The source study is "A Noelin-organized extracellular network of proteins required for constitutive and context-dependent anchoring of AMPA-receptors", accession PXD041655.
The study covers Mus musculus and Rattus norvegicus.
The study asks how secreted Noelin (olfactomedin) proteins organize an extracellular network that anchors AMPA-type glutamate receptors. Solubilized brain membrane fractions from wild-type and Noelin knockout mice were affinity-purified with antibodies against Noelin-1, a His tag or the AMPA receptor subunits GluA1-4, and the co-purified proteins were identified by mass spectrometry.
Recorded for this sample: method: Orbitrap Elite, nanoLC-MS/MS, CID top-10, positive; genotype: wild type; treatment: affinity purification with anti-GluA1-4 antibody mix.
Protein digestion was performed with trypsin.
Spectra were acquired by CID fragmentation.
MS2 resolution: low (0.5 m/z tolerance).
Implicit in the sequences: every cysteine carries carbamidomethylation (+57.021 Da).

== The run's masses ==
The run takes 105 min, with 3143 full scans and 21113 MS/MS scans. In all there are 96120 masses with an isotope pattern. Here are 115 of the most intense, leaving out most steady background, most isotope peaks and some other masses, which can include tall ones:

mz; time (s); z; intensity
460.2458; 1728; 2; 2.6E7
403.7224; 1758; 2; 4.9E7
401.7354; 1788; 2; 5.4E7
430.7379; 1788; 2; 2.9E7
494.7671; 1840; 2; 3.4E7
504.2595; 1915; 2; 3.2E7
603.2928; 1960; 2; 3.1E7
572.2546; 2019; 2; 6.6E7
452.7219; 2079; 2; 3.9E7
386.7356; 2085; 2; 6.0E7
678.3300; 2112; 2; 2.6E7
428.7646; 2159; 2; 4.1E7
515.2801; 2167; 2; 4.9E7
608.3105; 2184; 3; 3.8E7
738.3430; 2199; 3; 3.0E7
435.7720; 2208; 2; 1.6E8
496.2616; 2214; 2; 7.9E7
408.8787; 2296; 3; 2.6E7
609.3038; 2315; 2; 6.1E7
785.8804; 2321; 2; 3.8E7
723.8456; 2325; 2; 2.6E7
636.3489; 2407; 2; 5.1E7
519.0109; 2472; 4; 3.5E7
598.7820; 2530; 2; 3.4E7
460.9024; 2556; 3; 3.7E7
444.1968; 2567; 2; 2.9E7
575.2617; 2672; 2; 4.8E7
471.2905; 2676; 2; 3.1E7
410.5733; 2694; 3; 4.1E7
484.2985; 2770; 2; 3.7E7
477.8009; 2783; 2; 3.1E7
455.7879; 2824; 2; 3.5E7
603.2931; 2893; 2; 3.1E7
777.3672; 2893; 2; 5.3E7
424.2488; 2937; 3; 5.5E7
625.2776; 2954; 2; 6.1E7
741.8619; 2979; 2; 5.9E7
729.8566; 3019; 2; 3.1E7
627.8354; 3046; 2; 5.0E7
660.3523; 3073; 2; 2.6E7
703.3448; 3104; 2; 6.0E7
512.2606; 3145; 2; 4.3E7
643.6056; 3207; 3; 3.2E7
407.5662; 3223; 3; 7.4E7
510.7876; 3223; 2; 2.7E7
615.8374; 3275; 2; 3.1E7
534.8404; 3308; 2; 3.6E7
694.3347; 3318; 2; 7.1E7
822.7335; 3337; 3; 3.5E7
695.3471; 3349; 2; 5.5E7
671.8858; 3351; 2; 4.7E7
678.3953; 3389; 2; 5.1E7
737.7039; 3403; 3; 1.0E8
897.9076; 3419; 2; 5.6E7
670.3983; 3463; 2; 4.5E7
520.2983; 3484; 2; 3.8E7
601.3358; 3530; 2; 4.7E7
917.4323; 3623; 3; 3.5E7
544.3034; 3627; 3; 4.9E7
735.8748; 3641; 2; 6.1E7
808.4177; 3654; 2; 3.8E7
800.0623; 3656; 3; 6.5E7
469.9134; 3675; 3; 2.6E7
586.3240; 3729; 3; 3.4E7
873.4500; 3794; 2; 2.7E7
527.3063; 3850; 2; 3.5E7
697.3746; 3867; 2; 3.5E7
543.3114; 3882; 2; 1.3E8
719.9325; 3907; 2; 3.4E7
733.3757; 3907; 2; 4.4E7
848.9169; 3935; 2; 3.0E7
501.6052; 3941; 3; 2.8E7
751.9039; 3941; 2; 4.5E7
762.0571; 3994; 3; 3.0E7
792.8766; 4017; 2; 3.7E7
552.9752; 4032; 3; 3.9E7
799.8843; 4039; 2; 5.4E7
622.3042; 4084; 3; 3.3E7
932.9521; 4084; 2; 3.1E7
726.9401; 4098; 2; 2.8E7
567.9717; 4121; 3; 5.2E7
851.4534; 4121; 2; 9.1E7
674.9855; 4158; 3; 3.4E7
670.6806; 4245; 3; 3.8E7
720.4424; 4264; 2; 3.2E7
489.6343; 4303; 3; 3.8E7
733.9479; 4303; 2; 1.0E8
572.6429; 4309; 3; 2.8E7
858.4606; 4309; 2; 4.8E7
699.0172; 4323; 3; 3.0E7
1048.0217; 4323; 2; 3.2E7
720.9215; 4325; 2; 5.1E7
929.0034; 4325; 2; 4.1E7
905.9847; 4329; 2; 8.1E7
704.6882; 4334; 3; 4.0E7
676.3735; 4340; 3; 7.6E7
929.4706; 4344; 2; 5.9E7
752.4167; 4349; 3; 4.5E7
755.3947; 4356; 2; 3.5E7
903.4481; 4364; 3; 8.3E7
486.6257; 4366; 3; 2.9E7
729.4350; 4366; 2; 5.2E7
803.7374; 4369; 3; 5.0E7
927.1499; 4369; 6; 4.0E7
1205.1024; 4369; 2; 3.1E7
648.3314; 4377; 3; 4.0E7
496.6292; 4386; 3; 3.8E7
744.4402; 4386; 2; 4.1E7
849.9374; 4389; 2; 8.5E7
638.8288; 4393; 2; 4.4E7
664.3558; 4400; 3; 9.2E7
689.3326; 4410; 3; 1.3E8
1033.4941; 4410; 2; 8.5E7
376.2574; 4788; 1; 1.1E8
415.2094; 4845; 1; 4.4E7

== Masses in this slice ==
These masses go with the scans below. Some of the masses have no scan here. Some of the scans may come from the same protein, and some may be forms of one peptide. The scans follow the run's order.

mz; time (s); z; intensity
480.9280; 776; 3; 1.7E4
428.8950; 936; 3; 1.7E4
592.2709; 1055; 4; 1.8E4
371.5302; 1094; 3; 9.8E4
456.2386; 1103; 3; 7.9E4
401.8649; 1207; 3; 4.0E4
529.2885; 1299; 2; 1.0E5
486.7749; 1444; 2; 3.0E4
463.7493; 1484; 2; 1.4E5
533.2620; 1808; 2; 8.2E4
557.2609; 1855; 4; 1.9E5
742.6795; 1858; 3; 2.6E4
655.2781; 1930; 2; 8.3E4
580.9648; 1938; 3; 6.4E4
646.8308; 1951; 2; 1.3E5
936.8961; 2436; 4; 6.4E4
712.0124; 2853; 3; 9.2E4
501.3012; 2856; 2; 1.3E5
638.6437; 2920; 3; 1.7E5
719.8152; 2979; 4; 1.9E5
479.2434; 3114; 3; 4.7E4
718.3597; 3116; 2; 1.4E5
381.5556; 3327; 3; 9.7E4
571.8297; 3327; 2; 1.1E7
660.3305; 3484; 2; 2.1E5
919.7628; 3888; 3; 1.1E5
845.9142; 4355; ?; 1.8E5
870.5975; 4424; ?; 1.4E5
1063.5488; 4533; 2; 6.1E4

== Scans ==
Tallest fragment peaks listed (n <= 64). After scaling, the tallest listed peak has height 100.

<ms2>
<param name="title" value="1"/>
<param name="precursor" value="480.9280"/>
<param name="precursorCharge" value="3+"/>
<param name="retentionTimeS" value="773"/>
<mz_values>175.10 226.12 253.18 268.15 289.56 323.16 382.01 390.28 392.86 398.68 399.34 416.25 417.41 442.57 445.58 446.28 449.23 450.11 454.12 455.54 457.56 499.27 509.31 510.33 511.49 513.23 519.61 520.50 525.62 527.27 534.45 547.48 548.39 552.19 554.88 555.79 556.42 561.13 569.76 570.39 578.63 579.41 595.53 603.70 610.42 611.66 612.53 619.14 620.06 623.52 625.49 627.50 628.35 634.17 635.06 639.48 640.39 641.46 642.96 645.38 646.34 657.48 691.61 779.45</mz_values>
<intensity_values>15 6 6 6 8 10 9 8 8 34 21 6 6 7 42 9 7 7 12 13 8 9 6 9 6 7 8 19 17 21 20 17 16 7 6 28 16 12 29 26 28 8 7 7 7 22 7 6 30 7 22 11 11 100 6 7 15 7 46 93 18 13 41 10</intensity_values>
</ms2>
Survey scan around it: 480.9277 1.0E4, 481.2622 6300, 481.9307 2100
Ranked matches:
#1 RQNQLRPSSAQR, 99%
From: Adenomatous polyposis coli protein (Apc, Q61315)
Fragment assignments:
175.10	y1
645.38	y6
323.16	y6 2+
642.96	y11 2+
527.27	b4
640.39	b5
398.68	b6 2+
534.45	b9 2+
634.17	b11 2+
628.35	y6-NH3
509.31	b4-H2O
499.27	a4
569.76	b10 2+ or y10-H2O 2+
641.46	b5 13C
646.34	y6 13C

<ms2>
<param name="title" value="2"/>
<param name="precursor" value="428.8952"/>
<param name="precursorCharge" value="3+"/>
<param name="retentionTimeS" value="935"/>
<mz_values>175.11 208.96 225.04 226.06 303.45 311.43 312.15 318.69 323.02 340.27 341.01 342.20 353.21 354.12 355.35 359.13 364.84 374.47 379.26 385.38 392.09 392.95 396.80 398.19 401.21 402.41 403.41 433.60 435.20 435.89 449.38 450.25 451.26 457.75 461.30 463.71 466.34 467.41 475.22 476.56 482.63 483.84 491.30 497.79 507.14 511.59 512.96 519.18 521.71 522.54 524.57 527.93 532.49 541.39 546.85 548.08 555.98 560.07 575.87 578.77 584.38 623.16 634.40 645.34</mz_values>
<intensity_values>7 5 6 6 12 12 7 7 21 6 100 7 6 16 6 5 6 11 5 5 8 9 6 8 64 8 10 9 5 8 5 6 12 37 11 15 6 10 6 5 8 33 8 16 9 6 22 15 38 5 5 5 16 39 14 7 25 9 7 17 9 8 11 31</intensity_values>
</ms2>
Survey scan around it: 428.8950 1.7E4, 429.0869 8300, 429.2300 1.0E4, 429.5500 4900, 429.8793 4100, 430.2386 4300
Relative to scan 1, the neutral mass is about 156.10 Da lighter. Shared peaks include that scan's y1 and y6. Moved by the same mass, divided by the ion's charge: scan 1's b11 2+ to 555.98 (b10 2+ here).
Ranked matches:
#1 QNQLRPSSAQR, 99%
From: Adenomatous polyposis coli protein (Apc, Q61315)
Fragment assignments:
175.11	y1
461.30	y4
645.34	y6
401.21	y7 2+
457.75	y8 2+
521.71	y9 2+
578.77	y10 2+
555.98	b10 2+
353.21	b3-H2O
354.12	b3-NH3

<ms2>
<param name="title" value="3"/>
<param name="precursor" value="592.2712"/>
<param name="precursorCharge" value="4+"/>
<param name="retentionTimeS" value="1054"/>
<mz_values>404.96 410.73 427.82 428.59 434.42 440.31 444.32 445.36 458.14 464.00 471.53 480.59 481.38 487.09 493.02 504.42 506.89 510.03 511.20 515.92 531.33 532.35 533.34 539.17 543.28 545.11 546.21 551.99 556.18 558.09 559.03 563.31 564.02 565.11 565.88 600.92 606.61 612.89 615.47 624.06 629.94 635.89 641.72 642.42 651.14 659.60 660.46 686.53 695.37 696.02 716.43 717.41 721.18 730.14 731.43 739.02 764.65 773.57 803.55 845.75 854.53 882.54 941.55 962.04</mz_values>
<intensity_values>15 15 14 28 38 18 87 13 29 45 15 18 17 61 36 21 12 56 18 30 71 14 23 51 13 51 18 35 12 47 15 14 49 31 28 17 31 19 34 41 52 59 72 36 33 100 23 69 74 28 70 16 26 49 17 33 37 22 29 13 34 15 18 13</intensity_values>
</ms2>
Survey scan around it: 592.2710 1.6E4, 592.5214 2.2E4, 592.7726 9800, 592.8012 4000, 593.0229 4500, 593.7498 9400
Ranked matches:
#1 QHEGHGVAESNTAASSSGQSPATR, 90%
From: Adenomatous polyposis coli protein (Apc, Q61315)
Fragment assignments:
444.32	y4
531.33	y5
716.43	y7
803.55	y8
695.37	b14 2+
739.02	b15 2+
854.53	b18 2+
962.04	b20 2+
773.57	b16-H2O 2+
445.36	y4 13C
532.35	y5 13C
717.41	y7 13C

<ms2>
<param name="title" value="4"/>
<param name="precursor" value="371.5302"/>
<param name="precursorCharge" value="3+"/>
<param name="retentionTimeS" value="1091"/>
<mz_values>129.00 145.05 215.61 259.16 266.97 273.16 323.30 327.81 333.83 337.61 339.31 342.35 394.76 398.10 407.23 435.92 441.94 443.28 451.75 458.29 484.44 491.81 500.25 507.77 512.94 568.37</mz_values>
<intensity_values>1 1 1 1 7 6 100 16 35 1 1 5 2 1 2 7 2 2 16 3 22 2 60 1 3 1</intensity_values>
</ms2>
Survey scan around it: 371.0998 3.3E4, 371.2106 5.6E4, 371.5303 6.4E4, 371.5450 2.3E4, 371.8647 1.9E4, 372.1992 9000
Ranked matches:
#1 LPNNEDRVR, 99%
From: Adenomatous polyposis coli protein (Apc, Q61315)
Fragment assignments:
273.16	y4 2+
394.76	y6 2+
451.75	y7 2+
500.25	y8 2+
342.35	b6 2+
327.81	y8-H2O 3+

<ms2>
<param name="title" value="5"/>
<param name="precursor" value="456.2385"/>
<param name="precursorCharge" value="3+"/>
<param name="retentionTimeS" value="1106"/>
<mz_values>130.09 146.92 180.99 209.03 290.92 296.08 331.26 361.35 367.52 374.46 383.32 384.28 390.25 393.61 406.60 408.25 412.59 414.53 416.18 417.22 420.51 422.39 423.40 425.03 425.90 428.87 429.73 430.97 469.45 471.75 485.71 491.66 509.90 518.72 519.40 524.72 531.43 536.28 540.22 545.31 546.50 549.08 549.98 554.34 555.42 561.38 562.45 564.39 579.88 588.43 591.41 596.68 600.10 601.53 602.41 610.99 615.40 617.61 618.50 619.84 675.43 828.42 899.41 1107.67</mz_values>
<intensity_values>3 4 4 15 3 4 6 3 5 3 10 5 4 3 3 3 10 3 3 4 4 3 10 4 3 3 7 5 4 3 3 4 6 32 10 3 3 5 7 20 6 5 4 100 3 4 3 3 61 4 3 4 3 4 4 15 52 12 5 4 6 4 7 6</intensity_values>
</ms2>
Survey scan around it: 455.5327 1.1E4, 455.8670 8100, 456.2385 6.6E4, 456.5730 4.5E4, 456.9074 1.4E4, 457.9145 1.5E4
Ranked matches:
#1 HASERPSAAEAIK, 99%
From: Kinase non-catalytic C-lobe domain-containing protein 1 (Kndc1, Q0KK55)
Fragment assignments:
331.26	y3
531.43	y5
471.75	y9 2+
536.28	y10 2+
579.88	y11 2+
615.40	y12 2+
209.03	b2
296.08	b3
383.32	b7 2+
518.72	b10 2+
1107.67	b11
554.34	b11 2+
610.99	b12 2+
545.31	b11-H2O 2+

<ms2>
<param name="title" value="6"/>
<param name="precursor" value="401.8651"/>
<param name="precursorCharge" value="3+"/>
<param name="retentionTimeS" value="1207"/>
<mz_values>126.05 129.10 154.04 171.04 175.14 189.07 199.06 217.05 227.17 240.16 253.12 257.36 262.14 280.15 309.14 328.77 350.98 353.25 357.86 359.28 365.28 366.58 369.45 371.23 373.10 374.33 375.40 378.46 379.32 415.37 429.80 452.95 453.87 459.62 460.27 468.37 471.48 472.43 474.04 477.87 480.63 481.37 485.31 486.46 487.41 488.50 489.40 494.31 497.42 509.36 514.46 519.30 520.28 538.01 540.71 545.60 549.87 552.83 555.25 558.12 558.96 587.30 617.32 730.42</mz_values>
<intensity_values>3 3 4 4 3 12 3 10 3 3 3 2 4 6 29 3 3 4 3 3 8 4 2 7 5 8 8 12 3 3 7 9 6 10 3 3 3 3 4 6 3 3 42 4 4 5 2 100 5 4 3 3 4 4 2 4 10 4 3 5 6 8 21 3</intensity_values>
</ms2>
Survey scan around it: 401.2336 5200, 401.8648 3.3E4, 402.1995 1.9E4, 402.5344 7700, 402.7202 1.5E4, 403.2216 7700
Ranked matches:
#1 SEEKIPEESR, 99%
From: Kinase non-catalytic C-lobe domain-containing protein 1 (Kndc1, Q0KK55)
Fragment assignments:
175.14	y1
262.14	y2
520.28	y4
617.32	y5
309.14	y5 2+
730.42	y6
494.31	y8 2+
217.05	b2
587.30	b5
485.31	y8-H2O 2+
549.87	y9-H2O 2+
189.07	a2

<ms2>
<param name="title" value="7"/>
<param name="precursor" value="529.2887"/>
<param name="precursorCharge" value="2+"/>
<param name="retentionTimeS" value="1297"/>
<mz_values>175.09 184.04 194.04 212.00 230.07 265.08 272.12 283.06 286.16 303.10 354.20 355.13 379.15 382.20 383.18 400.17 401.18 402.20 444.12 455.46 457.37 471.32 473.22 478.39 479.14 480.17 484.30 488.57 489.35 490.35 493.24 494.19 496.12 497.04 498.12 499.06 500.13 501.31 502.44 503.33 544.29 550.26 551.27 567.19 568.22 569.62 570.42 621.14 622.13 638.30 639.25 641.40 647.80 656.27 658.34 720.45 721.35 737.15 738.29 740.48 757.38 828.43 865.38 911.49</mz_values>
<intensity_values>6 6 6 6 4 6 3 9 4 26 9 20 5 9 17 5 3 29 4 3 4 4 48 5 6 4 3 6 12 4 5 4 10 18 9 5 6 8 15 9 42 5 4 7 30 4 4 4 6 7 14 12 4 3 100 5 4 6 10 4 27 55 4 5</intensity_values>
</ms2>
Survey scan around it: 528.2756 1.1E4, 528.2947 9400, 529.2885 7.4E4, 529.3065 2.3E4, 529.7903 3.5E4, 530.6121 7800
Ranked matches:
#1 QTAVNAAVQR, 99%
From: Adenomatous polyposis coli protein (Apc, Q61315)
Fragment assignments:
175.09	y1
303.10	y2
402.20	y3
473.22	y4
544.29	y5
658.34	y6
757.38	y7
379.15	y7 2+
828.43	y8
230.07	b2
400.17	b4
656.27	b7
286.16	y2-NH3
641.40	y6-NH3
911.49	y9-H2O
212.00	b2-H2O
283.06	b3-H2O
382.20	b4-H2O
383.18	b4-NH3
496.12	b5-H2O
567.19	b6-H2O
568.22	b6-NH3
638.30	b7-H2O
639.25	b7-NH3
738.29	b8-NH3
865.38	b9-H2O

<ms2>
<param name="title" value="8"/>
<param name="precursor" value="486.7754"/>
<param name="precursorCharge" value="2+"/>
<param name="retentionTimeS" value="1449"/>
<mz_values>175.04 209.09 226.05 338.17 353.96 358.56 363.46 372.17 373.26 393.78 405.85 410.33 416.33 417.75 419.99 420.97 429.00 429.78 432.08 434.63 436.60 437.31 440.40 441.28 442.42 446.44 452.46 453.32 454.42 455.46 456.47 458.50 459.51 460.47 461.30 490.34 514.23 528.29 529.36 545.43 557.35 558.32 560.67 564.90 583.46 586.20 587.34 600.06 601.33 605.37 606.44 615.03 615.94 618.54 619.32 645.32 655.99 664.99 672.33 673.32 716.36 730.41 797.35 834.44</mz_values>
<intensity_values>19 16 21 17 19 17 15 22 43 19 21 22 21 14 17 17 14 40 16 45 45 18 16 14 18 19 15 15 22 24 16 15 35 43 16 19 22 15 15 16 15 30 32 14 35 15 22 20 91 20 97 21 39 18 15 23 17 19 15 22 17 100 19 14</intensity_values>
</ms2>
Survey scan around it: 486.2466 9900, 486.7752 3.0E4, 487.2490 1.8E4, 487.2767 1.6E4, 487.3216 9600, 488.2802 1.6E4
Ranked matches:
#1 NKELDVVR, 95%
From: Formin-like protein 2 (Fmnl2, A2APV2)
Fragment assignments:
175.04	y1
373.26	y3
601.33	y5
730.41	y6
429.78	y7 2+
372.17	b3
226.05	b2-NH3

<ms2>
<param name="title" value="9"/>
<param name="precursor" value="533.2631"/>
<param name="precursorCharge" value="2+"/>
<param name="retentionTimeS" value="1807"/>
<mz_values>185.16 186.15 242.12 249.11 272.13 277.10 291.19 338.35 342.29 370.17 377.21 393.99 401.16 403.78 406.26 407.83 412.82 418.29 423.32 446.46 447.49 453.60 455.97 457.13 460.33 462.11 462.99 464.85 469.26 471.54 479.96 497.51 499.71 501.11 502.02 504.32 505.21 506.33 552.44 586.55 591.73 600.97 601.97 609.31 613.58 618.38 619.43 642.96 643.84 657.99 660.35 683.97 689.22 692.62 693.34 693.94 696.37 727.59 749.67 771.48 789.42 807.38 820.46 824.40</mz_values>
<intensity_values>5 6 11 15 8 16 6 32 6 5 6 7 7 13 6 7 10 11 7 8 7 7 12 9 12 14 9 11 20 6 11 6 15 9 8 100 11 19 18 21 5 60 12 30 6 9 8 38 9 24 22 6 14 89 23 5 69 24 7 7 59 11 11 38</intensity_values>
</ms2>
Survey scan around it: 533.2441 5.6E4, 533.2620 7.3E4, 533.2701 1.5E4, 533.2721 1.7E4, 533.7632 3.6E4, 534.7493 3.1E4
Ranked matches:
#1 AGIQSGEFEK, 99%
From: Adenomatous polyposis coli protein (Apc, Q61315)
Fragment assignments:
423.32	y3
609.31	y5
696.37	y6
824.40	y7
412.82	y7 2+
469.26	y8 2+
242.12	b3
370.17	b4
406.26	y3-NH3
807.38	y7-NH3
342.29	a4

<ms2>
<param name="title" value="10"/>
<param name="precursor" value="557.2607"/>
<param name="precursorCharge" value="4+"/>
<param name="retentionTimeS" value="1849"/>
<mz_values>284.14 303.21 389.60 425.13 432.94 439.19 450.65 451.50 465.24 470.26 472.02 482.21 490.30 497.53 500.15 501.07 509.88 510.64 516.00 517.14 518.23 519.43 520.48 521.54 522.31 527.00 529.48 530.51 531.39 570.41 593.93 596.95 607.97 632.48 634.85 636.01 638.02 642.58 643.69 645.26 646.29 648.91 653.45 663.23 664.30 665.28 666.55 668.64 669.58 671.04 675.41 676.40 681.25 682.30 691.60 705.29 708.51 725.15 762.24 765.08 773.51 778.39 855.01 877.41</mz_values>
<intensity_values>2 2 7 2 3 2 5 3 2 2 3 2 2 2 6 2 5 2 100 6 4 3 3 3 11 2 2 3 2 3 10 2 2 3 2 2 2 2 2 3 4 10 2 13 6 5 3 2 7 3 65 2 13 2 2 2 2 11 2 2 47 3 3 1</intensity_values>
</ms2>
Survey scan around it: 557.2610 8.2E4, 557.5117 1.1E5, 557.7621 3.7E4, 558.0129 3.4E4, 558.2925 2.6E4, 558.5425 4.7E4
Ranked matches:
#1 SQNTSYPVYSENTDDKHLK, 90%
From: Adenomatous polyposis coli protein (Apc, Q61315)
Fragment assignments:
593.93	y10 2+
675.41	y11 2+
725.15	y12 2+
773.51	y13 2+
516.00	y13 3+
855.01	y14 2+
681.25	b6
778.39	b7
663.23	b6-H2O
682.30	b6 13C

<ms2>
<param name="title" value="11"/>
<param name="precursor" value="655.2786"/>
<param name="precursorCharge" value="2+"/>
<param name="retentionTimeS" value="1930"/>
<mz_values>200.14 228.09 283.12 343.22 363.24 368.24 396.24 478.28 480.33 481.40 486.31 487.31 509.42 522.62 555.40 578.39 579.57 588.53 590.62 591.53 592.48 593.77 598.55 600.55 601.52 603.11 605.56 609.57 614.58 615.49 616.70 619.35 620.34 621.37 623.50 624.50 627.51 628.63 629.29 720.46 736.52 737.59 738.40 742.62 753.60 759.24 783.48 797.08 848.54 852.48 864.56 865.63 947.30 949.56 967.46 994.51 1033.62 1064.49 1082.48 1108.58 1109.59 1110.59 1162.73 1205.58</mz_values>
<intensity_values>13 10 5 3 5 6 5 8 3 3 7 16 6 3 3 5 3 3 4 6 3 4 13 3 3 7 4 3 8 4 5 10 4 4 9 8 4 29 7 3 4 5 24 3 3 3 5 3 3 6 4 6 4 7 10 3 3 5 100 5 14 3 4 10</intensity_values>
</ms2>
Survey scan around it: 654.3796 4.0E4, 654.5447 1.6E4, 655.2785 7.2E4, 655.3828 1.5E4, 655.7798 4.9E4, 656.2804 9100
Ranked matches:
#1 NIDS[+27.9949]NPYDTDK, 90%
From: Vesicle-fusing ATPase (Nsf, P46460)
Fragment assignments:
363.24	y3
478.28	y4
738.40	y6
852.48	y7
967.46	y8
1082.48	y9
598.55	y10 2+
228.09	b2
343.22	b3
720.46	y6-H2O
1064.49	y9-H2O
200.14	a2

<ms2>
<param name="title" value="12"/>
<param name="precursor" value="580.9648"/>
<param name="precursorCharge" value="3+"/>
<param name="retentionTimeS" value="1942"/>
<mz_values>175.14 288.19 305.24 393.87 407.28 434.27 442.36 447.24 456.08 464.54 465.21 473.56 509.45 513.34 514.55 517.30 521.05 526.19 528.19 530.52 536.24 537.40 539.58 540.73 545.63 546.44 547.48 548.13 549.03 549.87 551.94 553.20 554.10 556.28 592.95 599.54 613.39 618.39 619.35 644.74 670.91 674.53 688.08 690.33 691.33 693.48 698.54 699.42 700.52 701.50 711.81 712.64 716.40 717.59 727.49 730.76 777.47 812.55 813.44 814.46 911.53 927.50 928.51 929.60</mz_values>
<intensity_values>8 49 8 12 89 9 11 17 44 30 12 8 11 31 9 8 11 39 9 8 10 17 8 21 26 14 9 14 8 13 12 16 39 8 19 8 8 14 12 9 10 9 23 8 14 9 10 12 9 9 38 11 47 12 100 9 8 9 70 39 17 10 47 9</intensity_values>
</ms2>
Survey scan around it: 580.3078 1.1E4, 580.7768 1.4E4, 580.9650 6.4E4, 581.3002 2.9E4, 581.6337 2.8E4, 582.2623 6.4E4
Ranked matches:
#1 KRDEATLNPPDTDIR, 99%
From: Neuroligin-2 (Nlgn2, Q69ZK9)
Fragment assignments:
175.14	y1
288.19	y2
716.40	y6
813.44	y7
407.28	y7 2+
927.50	y8
464.54	y8 2+
521.05	y9 2+
701.50	b6
928.51	b8
513.34	b9 2+
727.49	b13 2+
717.59	y6 13C
929.60	b8 13C

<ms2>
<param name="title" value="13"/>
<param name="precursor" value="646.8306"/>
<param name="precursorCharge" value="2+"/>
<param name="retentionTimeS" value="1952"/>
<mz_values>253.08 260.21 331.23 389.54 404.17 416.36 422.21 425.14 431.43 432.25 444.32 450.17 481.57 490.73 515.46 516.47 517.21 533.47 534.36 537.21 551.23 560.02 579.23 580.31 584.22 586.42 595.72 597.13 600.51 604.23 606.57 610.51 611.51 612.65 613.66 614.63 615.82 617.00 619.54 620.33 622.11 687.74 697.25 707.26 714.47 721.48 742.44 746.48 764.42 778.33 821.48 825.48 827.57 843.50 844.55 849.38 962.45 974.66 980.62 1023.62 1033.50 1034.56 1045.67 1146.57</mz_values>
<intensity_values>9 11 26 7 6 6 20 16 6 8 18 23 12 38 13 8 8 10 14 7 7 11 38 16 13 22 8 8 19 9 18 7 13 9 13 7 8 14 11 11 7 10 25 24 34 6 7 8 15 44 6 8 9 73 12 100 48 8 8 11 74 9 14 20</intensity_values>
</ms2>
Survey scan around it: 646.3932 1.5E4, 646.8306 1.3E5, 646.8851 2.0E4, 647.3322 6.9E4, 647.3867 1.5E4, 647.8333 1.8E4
Ranked matches:
#1 QMALRCWSLK, 98%
From: E3 ubiquitin-protein ligase MYCBP2 (Mycbp2, Q7TPH6)
Fragment assignments:
533.47	y4
849.38	y6
962.45	y7
331.23	b3
444.32	b4
600.51	b5
1146.57	b9
742.44	b6-H2O
260.21	y2 or b2
1033.50	y8 or b8

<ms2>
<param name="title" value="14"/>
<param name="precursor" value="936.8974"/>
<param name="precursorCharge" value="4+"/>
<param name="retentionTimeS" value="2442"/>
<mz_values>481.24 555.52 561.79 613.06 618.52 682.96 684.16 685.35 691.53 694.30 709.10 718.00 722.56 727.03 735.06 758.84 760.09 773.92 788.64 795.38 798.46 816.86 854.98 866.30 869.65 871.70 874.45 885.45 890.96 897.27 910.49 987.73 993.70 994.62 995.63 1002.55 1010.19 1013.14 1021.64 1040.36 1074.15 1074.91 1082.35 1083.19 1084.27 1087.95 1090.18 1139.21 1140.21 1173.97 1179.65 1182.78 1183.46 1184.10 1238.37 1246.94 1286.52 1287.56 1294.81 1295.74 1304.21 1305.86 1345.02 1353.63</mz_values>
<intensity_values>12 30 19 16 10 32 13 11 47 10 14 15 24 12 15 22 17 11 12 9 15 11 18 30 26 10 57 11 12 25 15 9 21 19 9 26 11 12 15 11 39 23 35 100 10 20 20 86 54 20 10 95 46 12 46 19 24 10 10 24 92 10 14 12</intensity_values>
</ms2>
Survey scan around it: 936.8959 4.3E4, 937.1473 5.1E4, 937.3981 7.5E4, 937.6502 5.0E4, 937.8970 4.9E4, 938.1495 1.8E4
Ranked matches:
#1 MGSSHAINQNVNQSLCQEDDYEDDKPTNYSER, 90%
From: Adenomatous polyposis coli protein (Apc, Q61315)
Fragment assignments:
866.30	y7
555.52	y9 2+
1353.63	y11
758.84	y12 2+
1002.55	y16 2+
1082.35	y17 2+
1139.21	y18 2+
1182.78	y19 2+
1246.94	y20 2+
869.65	y21 3+
798.46	b8
1040.36	b10
691.53	b13 2+
735.06	b14 2+
871.70	b16 2+

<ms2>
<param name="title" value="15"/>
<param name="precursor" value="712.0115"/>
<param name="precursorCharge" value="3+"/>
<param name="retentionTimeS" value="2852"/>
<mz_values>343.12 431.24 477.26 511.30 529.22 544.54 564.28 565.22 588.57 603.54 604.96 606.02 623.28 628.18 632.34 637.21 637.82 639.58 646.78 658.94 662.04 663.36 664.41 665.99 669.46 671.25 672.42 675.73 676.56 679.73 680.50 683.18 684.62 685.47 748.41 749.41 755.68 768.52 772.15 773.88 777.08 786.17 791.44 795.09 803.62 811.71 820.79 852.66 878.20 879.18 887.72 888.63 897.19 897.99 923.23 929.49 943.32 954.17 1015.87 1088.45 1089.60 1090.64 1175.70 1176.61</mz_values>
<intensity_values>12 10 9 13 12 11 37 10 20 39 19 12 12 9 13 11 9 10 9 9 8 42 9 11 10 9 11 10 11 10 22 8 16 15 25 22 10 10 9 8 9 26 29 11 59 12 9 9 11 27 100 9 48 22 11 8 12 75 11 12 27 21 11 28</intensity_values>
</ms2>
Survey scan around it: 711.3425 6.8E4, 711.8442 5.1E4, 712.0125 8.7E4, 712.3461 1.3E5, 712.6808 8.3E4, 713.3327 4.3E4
Ranked matches:
#1 STTAPAPESSPGFLQVSNDTK, 99%
From: Kinase non-catalytic C-lobe domain-containing protein 1 (Kndc1, Q0KK55)
Fragment assignments:
477.26	y4
564.28	y5
663.36	y6
791.44	y7
603.54	y11 2+
646.78	y12 2+
803.62	y15 2+
887.72	y17 2+
923.23	y18 2+
529.22	b6
929.49	b10
672.42	b14 2+
786.17	b16 2+
511.30	b6-H2O
565.22	y5 13C
664.41	y6 13C

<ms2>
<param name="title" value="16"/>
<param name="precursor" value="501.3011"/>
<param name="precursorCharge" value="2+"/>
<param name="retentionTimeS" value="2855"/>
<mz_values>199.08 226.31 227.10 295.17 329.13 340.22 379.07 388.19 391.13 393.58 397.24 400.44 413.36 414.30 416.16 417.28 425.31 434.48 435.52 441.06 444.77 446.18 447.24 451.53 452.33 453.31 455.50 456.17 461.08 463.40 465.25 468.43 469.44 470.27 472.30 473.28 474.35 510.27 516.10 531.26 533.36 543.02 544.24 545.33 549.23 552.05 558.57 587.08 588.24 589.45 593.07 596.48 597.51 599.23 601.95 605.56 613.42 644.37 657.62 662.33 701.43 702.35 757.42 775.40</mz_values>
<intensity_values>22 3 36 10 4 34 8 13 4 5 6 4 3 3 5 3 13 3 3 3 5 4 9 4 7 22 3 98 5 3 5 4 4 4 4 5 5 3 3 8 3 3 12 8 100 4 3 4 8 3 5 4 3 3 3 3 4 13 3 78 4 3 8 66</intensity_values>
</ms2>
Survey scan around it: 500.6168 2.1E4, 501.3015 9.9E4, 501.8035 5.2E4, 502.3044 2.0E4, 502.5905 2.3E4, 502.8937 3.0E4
Ranked matches:
#1 LLIIGTTS[+27.9949]R, 55%
#2 LLIIGTT[+27.9949]SR, 30%
From: Vesicle-fusing ATPase (Nsf, P46460)
Fragment assignments, taking the likeliest candidate:
391.13	y3
549.23	y5
662.33	y6
775.40	y7
388.19	y7 2+
227.10	b2
340.22	b3
453.31	b4
510.27	b5
531.26	y5-H2O
644.37	y6-H2O
757.42	y7-H2O
199.08	a2
425.31	a4

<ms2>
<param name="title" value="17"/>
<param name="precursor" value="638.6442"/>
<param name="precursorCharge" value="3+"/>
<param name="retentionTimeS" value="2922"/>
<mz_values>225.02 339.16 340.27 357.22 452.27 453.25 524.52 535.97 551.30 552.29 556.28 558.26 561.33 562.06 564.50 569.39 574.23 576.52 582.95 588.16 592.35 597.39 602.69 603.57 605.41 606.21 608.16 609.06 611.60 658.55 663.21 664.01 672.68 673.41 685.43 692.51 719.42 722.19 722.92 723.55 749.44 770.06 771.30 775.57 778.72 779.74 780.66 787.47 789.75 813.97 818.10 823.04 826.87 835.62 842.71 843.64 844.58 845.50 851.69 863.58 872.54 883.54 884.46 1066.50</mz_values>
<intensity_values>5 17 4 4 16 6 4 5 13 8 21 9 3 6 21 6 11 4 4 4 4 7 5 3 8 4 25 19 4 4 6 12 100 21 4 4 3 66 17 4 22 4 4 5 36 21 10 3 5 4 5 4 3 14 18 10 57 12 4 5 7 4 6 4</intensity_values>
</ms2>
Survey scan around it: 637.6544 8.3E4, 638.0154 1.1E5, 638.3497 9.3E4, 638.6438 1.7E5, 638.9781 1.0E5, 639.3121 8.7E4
Ranked matches:
#1 AVVN[+0.9840]GYSASDTVGAGFAQAK, 65%
From: Heat shock 70 kDa protein 12A (Hspa12a, Q8K0U4), if the peptide is right
Fragment assignments:
564.50	y5
749.44	y8
576.52	y12 2+
823.04	y17 2+
872.54	y18 2+
605.41	b6
1066.50	b11
884.46	b19 2+

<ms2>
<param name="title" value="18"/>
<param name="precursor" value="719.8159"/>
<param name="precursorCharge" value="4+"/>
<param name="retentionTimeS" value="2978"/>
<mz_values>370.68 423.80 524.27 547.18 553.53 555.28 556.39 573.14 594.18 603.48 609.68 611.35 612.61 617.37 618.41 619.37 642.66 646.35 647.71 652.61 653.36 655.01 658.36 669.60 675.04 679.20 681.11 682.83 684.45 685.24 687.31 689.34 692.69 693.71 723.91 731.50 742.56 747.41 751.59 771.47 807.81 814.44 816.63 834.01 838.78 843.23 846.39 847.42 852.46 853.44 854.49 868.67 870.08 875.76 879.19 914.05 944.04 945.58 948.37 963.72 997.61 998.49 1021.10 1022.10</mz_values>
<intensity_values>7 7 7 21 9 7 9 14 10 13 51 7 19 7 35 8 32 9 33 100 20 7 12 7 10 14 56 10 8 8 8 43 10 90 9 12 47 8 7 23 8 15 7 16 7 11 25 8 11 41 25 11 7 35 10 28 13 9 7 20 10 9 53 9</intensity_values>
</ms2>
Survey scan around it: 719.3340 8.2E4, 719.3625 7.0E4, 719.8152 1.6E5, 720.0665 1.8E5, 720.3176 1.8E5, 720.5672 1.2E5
Ranked matches: no peptide assigned

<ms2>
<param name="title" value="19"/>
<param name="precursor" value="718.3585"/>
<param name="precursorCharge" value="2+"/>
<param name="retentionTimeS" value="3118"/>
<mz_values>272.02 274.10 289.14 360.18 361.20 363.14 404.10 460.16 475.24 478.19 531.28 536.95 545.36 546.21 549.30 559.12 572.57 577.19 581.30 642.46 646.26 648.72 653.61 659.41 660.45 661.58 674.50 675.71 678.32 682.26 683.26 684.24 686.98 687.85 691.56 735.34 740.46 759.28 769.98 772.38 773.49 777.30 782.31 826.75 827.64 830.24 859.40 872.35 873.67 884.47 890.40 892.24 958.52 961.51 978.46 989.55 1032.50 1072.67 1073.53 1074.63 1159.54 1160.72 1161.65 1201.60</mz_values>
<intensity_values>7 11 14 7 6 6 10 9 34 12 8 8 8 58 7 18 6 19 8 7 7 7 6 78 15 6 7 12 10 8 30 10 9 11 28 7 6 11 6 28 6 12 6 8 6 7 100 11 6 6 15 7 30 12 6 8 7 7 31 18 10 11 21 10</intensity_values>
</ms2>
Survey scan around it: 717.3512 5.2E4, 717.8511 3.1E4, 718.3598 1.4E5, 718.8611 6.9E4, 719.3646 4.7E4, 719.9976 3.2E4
Ranked matches:
#1 FSGADVSILAADNR, 99%
From: Kinase non-catalytic C-lobe domain-containing protein 1 (Kndc1, Q0KK55)
Fragment assignments:
289.14	y2
404.10	y3
475.24	y4
546.21	y5
659.41	y6
772.38	y7
859.40	y8
958.52	y9
1073.53	y10
1201.60	y12
363.14	b4
478.19	b5
577.19	b6
777.30	b8
890.40	b9
961.51	b10
1032.50	b11
272.02	y2-NH3
274.10	b3-H2O
460.16	b5-H2O
646.26	b7-H2O
759.28	b8-H2O
872.35	b9-H2O
549.30	a6
660.45	y6 13C
773.49	y7 13C
1074.63	y10 13C

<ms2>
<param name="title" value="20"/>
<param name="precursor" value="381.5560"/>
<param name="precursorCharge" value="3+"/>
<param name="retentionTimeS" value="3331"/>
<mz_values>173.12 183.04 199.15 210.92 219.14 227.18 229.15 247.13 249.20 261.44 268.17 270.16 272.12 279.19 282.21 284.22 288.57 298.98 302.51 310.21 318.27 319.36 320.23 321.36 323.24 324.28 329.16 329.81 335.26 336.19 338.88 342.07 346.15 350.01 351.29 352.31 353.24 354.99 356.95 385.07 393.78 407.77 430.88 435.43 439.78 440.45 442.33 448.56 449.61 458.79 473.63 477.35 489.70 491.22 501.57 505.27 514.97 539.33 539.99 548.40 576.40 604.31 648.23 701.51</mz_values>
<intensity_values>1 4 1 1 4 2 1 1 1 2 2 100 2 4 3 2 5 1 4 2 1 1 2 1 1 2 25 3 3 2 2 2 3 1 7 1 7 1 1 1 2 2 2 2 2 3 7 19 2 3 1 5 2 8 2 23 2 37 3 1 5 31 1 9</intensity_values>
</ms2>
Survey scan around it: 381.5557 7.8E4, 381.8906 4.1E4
Ranked matches:
#1 LLDYVPIGPR, 99%
From: Vesicle-fusing ATPase (Nsf, P46460)
Fragment assignments:
329.16	y3
442.33	y4
539.33	y5
270.16	y5 2+
458.79	y8 2+
227.18	b2
505.27	b4
604.31	b5
701.51	b6
351.29	b6 2+

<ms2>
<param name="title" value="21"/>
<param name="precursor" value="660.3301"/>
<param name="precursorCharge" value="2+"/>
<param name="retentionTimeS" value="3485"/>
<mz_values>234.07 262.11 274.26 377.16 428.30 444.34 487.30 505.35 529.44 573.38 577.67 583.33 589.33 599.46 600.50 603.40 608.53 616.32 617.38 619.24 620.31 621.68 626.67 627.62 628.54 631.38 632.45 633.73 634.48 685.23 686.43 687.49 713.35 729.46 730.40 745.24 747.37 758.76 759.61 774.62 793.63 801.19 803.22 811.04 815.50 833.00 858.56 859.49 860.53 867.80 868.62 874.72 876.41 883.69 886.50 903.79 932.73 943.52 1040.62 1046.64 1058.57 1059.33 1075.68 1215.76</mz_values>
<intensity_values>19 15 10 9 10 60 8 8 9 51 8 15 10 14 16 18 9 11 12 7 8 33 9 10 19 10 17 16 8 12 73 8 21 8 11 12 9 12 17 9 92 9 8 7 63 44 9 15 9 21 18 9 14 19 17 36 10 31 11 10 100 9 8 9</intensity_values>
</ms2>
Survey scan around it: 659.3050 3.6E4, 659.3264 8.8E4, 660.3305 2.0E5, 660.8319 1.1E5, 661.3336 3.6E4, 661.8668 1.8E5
Ranked matches:
#1 NFS[+27.9949]GAELEGLVR, 90%
From: Vesicle-fusing ATPase (Nsf, P46460)
Fragment assignments:
274.26	y2
444.34	y4
573.38	y5
686.43	y6
815.50	y7
886.50	y8
943.52	y9
1058.57	y10
603.40	y11 2+
262.11	b2
377.16	b3
505.35	b5
747.37	b7
876.41	b8
1046.64	b10
487.30	b5-H2O
616.32	b6-H2O
729.46	b7-H2O
730.40	b7-NH3
234.07	a2
687.49	y6 13C

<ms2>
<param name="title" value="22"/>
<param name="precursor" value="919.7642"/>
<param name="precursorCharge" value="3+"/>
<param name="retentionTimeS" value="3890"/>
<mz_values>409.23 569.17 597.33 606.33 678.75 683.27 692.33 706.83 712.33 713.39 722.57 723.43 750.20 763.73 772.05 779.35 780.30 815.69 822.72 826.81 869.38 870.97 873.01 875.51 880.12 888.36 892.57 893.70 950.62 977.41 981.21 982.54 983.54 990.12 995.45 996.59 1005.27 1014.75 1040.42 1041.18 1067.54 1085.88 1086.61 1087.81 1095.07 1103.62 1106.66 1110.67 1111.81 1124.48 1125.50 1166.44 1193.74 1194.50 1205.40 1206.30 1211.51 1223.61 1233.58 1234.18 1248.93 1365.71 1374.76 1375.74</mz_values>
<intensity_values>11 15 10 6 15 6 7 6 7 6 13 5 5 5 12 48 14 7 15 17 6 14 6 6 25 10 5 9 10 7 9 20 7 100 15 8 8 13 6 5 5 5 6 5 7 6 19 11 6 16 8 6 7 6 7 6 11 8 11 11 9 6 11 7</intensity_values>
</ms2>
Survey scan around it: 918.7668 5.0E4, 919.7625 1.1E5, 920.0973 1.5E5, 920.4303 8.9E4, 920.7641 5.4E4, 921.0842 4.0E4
Ranked matches:
#1 VPSINQETIQTYCVEDTPICFSR, 99%
From: Adenomatous polyposis coli protein (Apc, Q61315)
Fragment assignments:
409.23	y3
569.17	y4
779.35	y6
995.45	y8
1124.48	y9
1223.61	y10
692.33	y11 2+
888.36	y14 2+
869.38	b8
982.54	b9
1110.67	b10
1211.51	b11
606.33	b11 2+
1374.76	b12
990.12	b17 2+
1095.07	b19 2+
1248.93	b21 2+
977.41	y8-H2O
597.33	b11-H2O 2+
678.75	b12-H2O 2+
873.01	b15-H2O 2+
981.21	b17-H2O 2+
780.30	y6 13C
983.54	b9 13C
996.59	y8 13C
1111.81	b10 13C
1125.50	y9 13C
1375.74	b12 13C

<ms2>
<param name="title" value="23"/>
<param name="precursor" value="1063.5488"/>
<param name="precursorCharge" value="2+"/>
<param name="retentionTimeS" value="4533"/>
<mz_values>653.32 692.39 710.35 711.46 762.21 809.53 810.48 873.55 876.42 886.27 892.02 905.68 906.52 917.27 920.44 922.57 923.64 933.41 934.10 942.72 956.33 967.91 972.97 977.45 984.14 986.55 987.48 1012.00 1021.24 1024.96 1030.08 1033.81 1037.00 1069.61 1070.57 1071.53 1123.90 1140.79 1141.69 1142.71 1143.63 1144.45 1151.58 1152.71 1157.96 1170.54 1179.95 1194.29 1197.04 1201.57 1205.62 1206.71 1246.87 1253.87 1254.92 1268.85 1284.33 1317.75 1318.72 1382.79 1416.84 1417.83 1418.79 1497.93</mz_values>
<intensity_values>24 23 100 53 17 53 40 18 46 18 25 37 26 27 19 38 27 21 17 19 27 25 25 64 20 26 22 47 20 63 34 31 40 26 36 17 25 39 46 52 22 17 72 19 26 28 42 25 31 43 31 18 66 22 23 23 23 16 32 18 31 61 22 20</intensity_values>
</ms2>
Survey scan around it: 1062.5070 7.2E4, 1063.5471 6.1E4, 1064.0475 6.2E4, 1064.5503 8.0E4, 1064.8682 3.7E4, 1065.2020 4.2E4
Ranked matches:
#1 ADICAVDGALAFLVGTLTYR, 90%
From: Adenomatous polyposis coli protein (Apc, Q61315)
Fragment assignments:
653.32	y5
710.35	y6
809.53	y7
922.57	y8
1069.61	y9
1140.79	y10
1253.87	y11
873.55	b9
986.55	b10
1317.75	b13
1416.84	b14
692.39	y6-H2O
711.46	y6 13C
923.64	y8 13C

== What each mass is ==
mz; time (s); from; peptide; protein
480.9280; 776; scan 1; RQNQLRPSSAQR; Apc
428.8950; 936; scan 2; QNQLRPSSAQR; Apc
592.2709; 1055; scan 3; QHEGHGVAESNTAASSSGQSPATR; Apc
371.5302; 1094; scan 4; LPNNEDRVR; Apc
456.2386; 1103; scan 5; HASERPSAAEAIK; Kndc1
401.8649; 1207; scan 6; SEEKIPEESR; Kndc1
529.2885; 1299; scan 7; QTAVNAAVQR; Apc
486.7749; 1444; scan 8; NKELDVVR; Fmnl2
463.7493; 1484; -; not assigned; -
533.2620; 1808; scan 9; AGIQSGEFEK; Apc
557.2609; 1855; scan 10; SQNTSYPVYSENTDDKHLK; Apc
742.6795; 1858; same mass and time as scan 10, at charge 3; SQNTSYPVYSENTDDKHLK; Apc
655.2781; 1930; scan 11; NIDS[+27.9949]NPYDTDK; Nsf
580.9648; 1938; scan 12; KRDEATLNPPDTDIR; Nlgn2
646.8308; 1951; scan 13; QMALRCWSLK; Mycbp2
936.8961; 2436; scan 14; MGSSHAINQNVNQSLCQEDDYEDDKPTNYSER; Apc
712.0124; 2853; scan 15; STTAPAPESSPGFLQVSNDTK; Kndc1
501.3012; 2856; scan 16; LLIIGTTS[+27.9949]R (site uncertain); Nsf
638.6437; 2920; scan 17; AVVN[+0.9840]GYSASDTVGAGFAQAK (uncertain); Hspa12a, if the peptide is right
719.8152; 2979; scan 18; not assigned; -
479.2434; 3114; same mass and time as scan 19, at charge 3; FSGADVSILAADNR; Kndc1
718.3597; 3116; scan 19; FSGADVSILAADNR; Kndc1
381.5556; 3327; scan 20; LLDYVPIGPR; Nsf
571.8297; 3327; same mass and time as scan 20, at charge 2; LLDYVPIGPR; Nsf
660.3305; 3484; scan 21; NFS[+27.9949]GAELEGLVR; Nsf
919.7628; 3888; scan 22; VPSINQETIQTYCVEDTPICFSR; Apc
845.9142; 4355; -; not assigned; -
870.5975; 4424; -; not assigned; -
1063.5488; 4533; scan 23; ADICAVDGALAFLVGTLTYR; Apc

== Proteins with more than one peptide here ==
- Scans 1, 2, 3, 4, 7, 9, 10, 14, 22 and 23: 10 peptides of Adenomatous polyposis coli protein (Apc, Q61315). These scans cover residues 258-281, 602-621, 1068-1086, 1113-1144, 1226-1237, 1249-1271, 1468-1477, 1675-1684 and 1825-1833 of its 2845 residues.
- Scans 5, 6, 15 and 19: 4 peptides of Kinase non-catalytic C-lobe domain-containing protein 1 (Kndc1, Q0KK55). These scans cover residues 436-445, 578-590, 637-657 and 1702-1715 of its 1742 residues.
- Scans 11, 16, 20 and 21: 4 peptides of Vesicle-fusing ATPase (Nsf, P46460). These scans cover residues 106-116, 435-446, 608-617 and 640-648 of its 744 residues.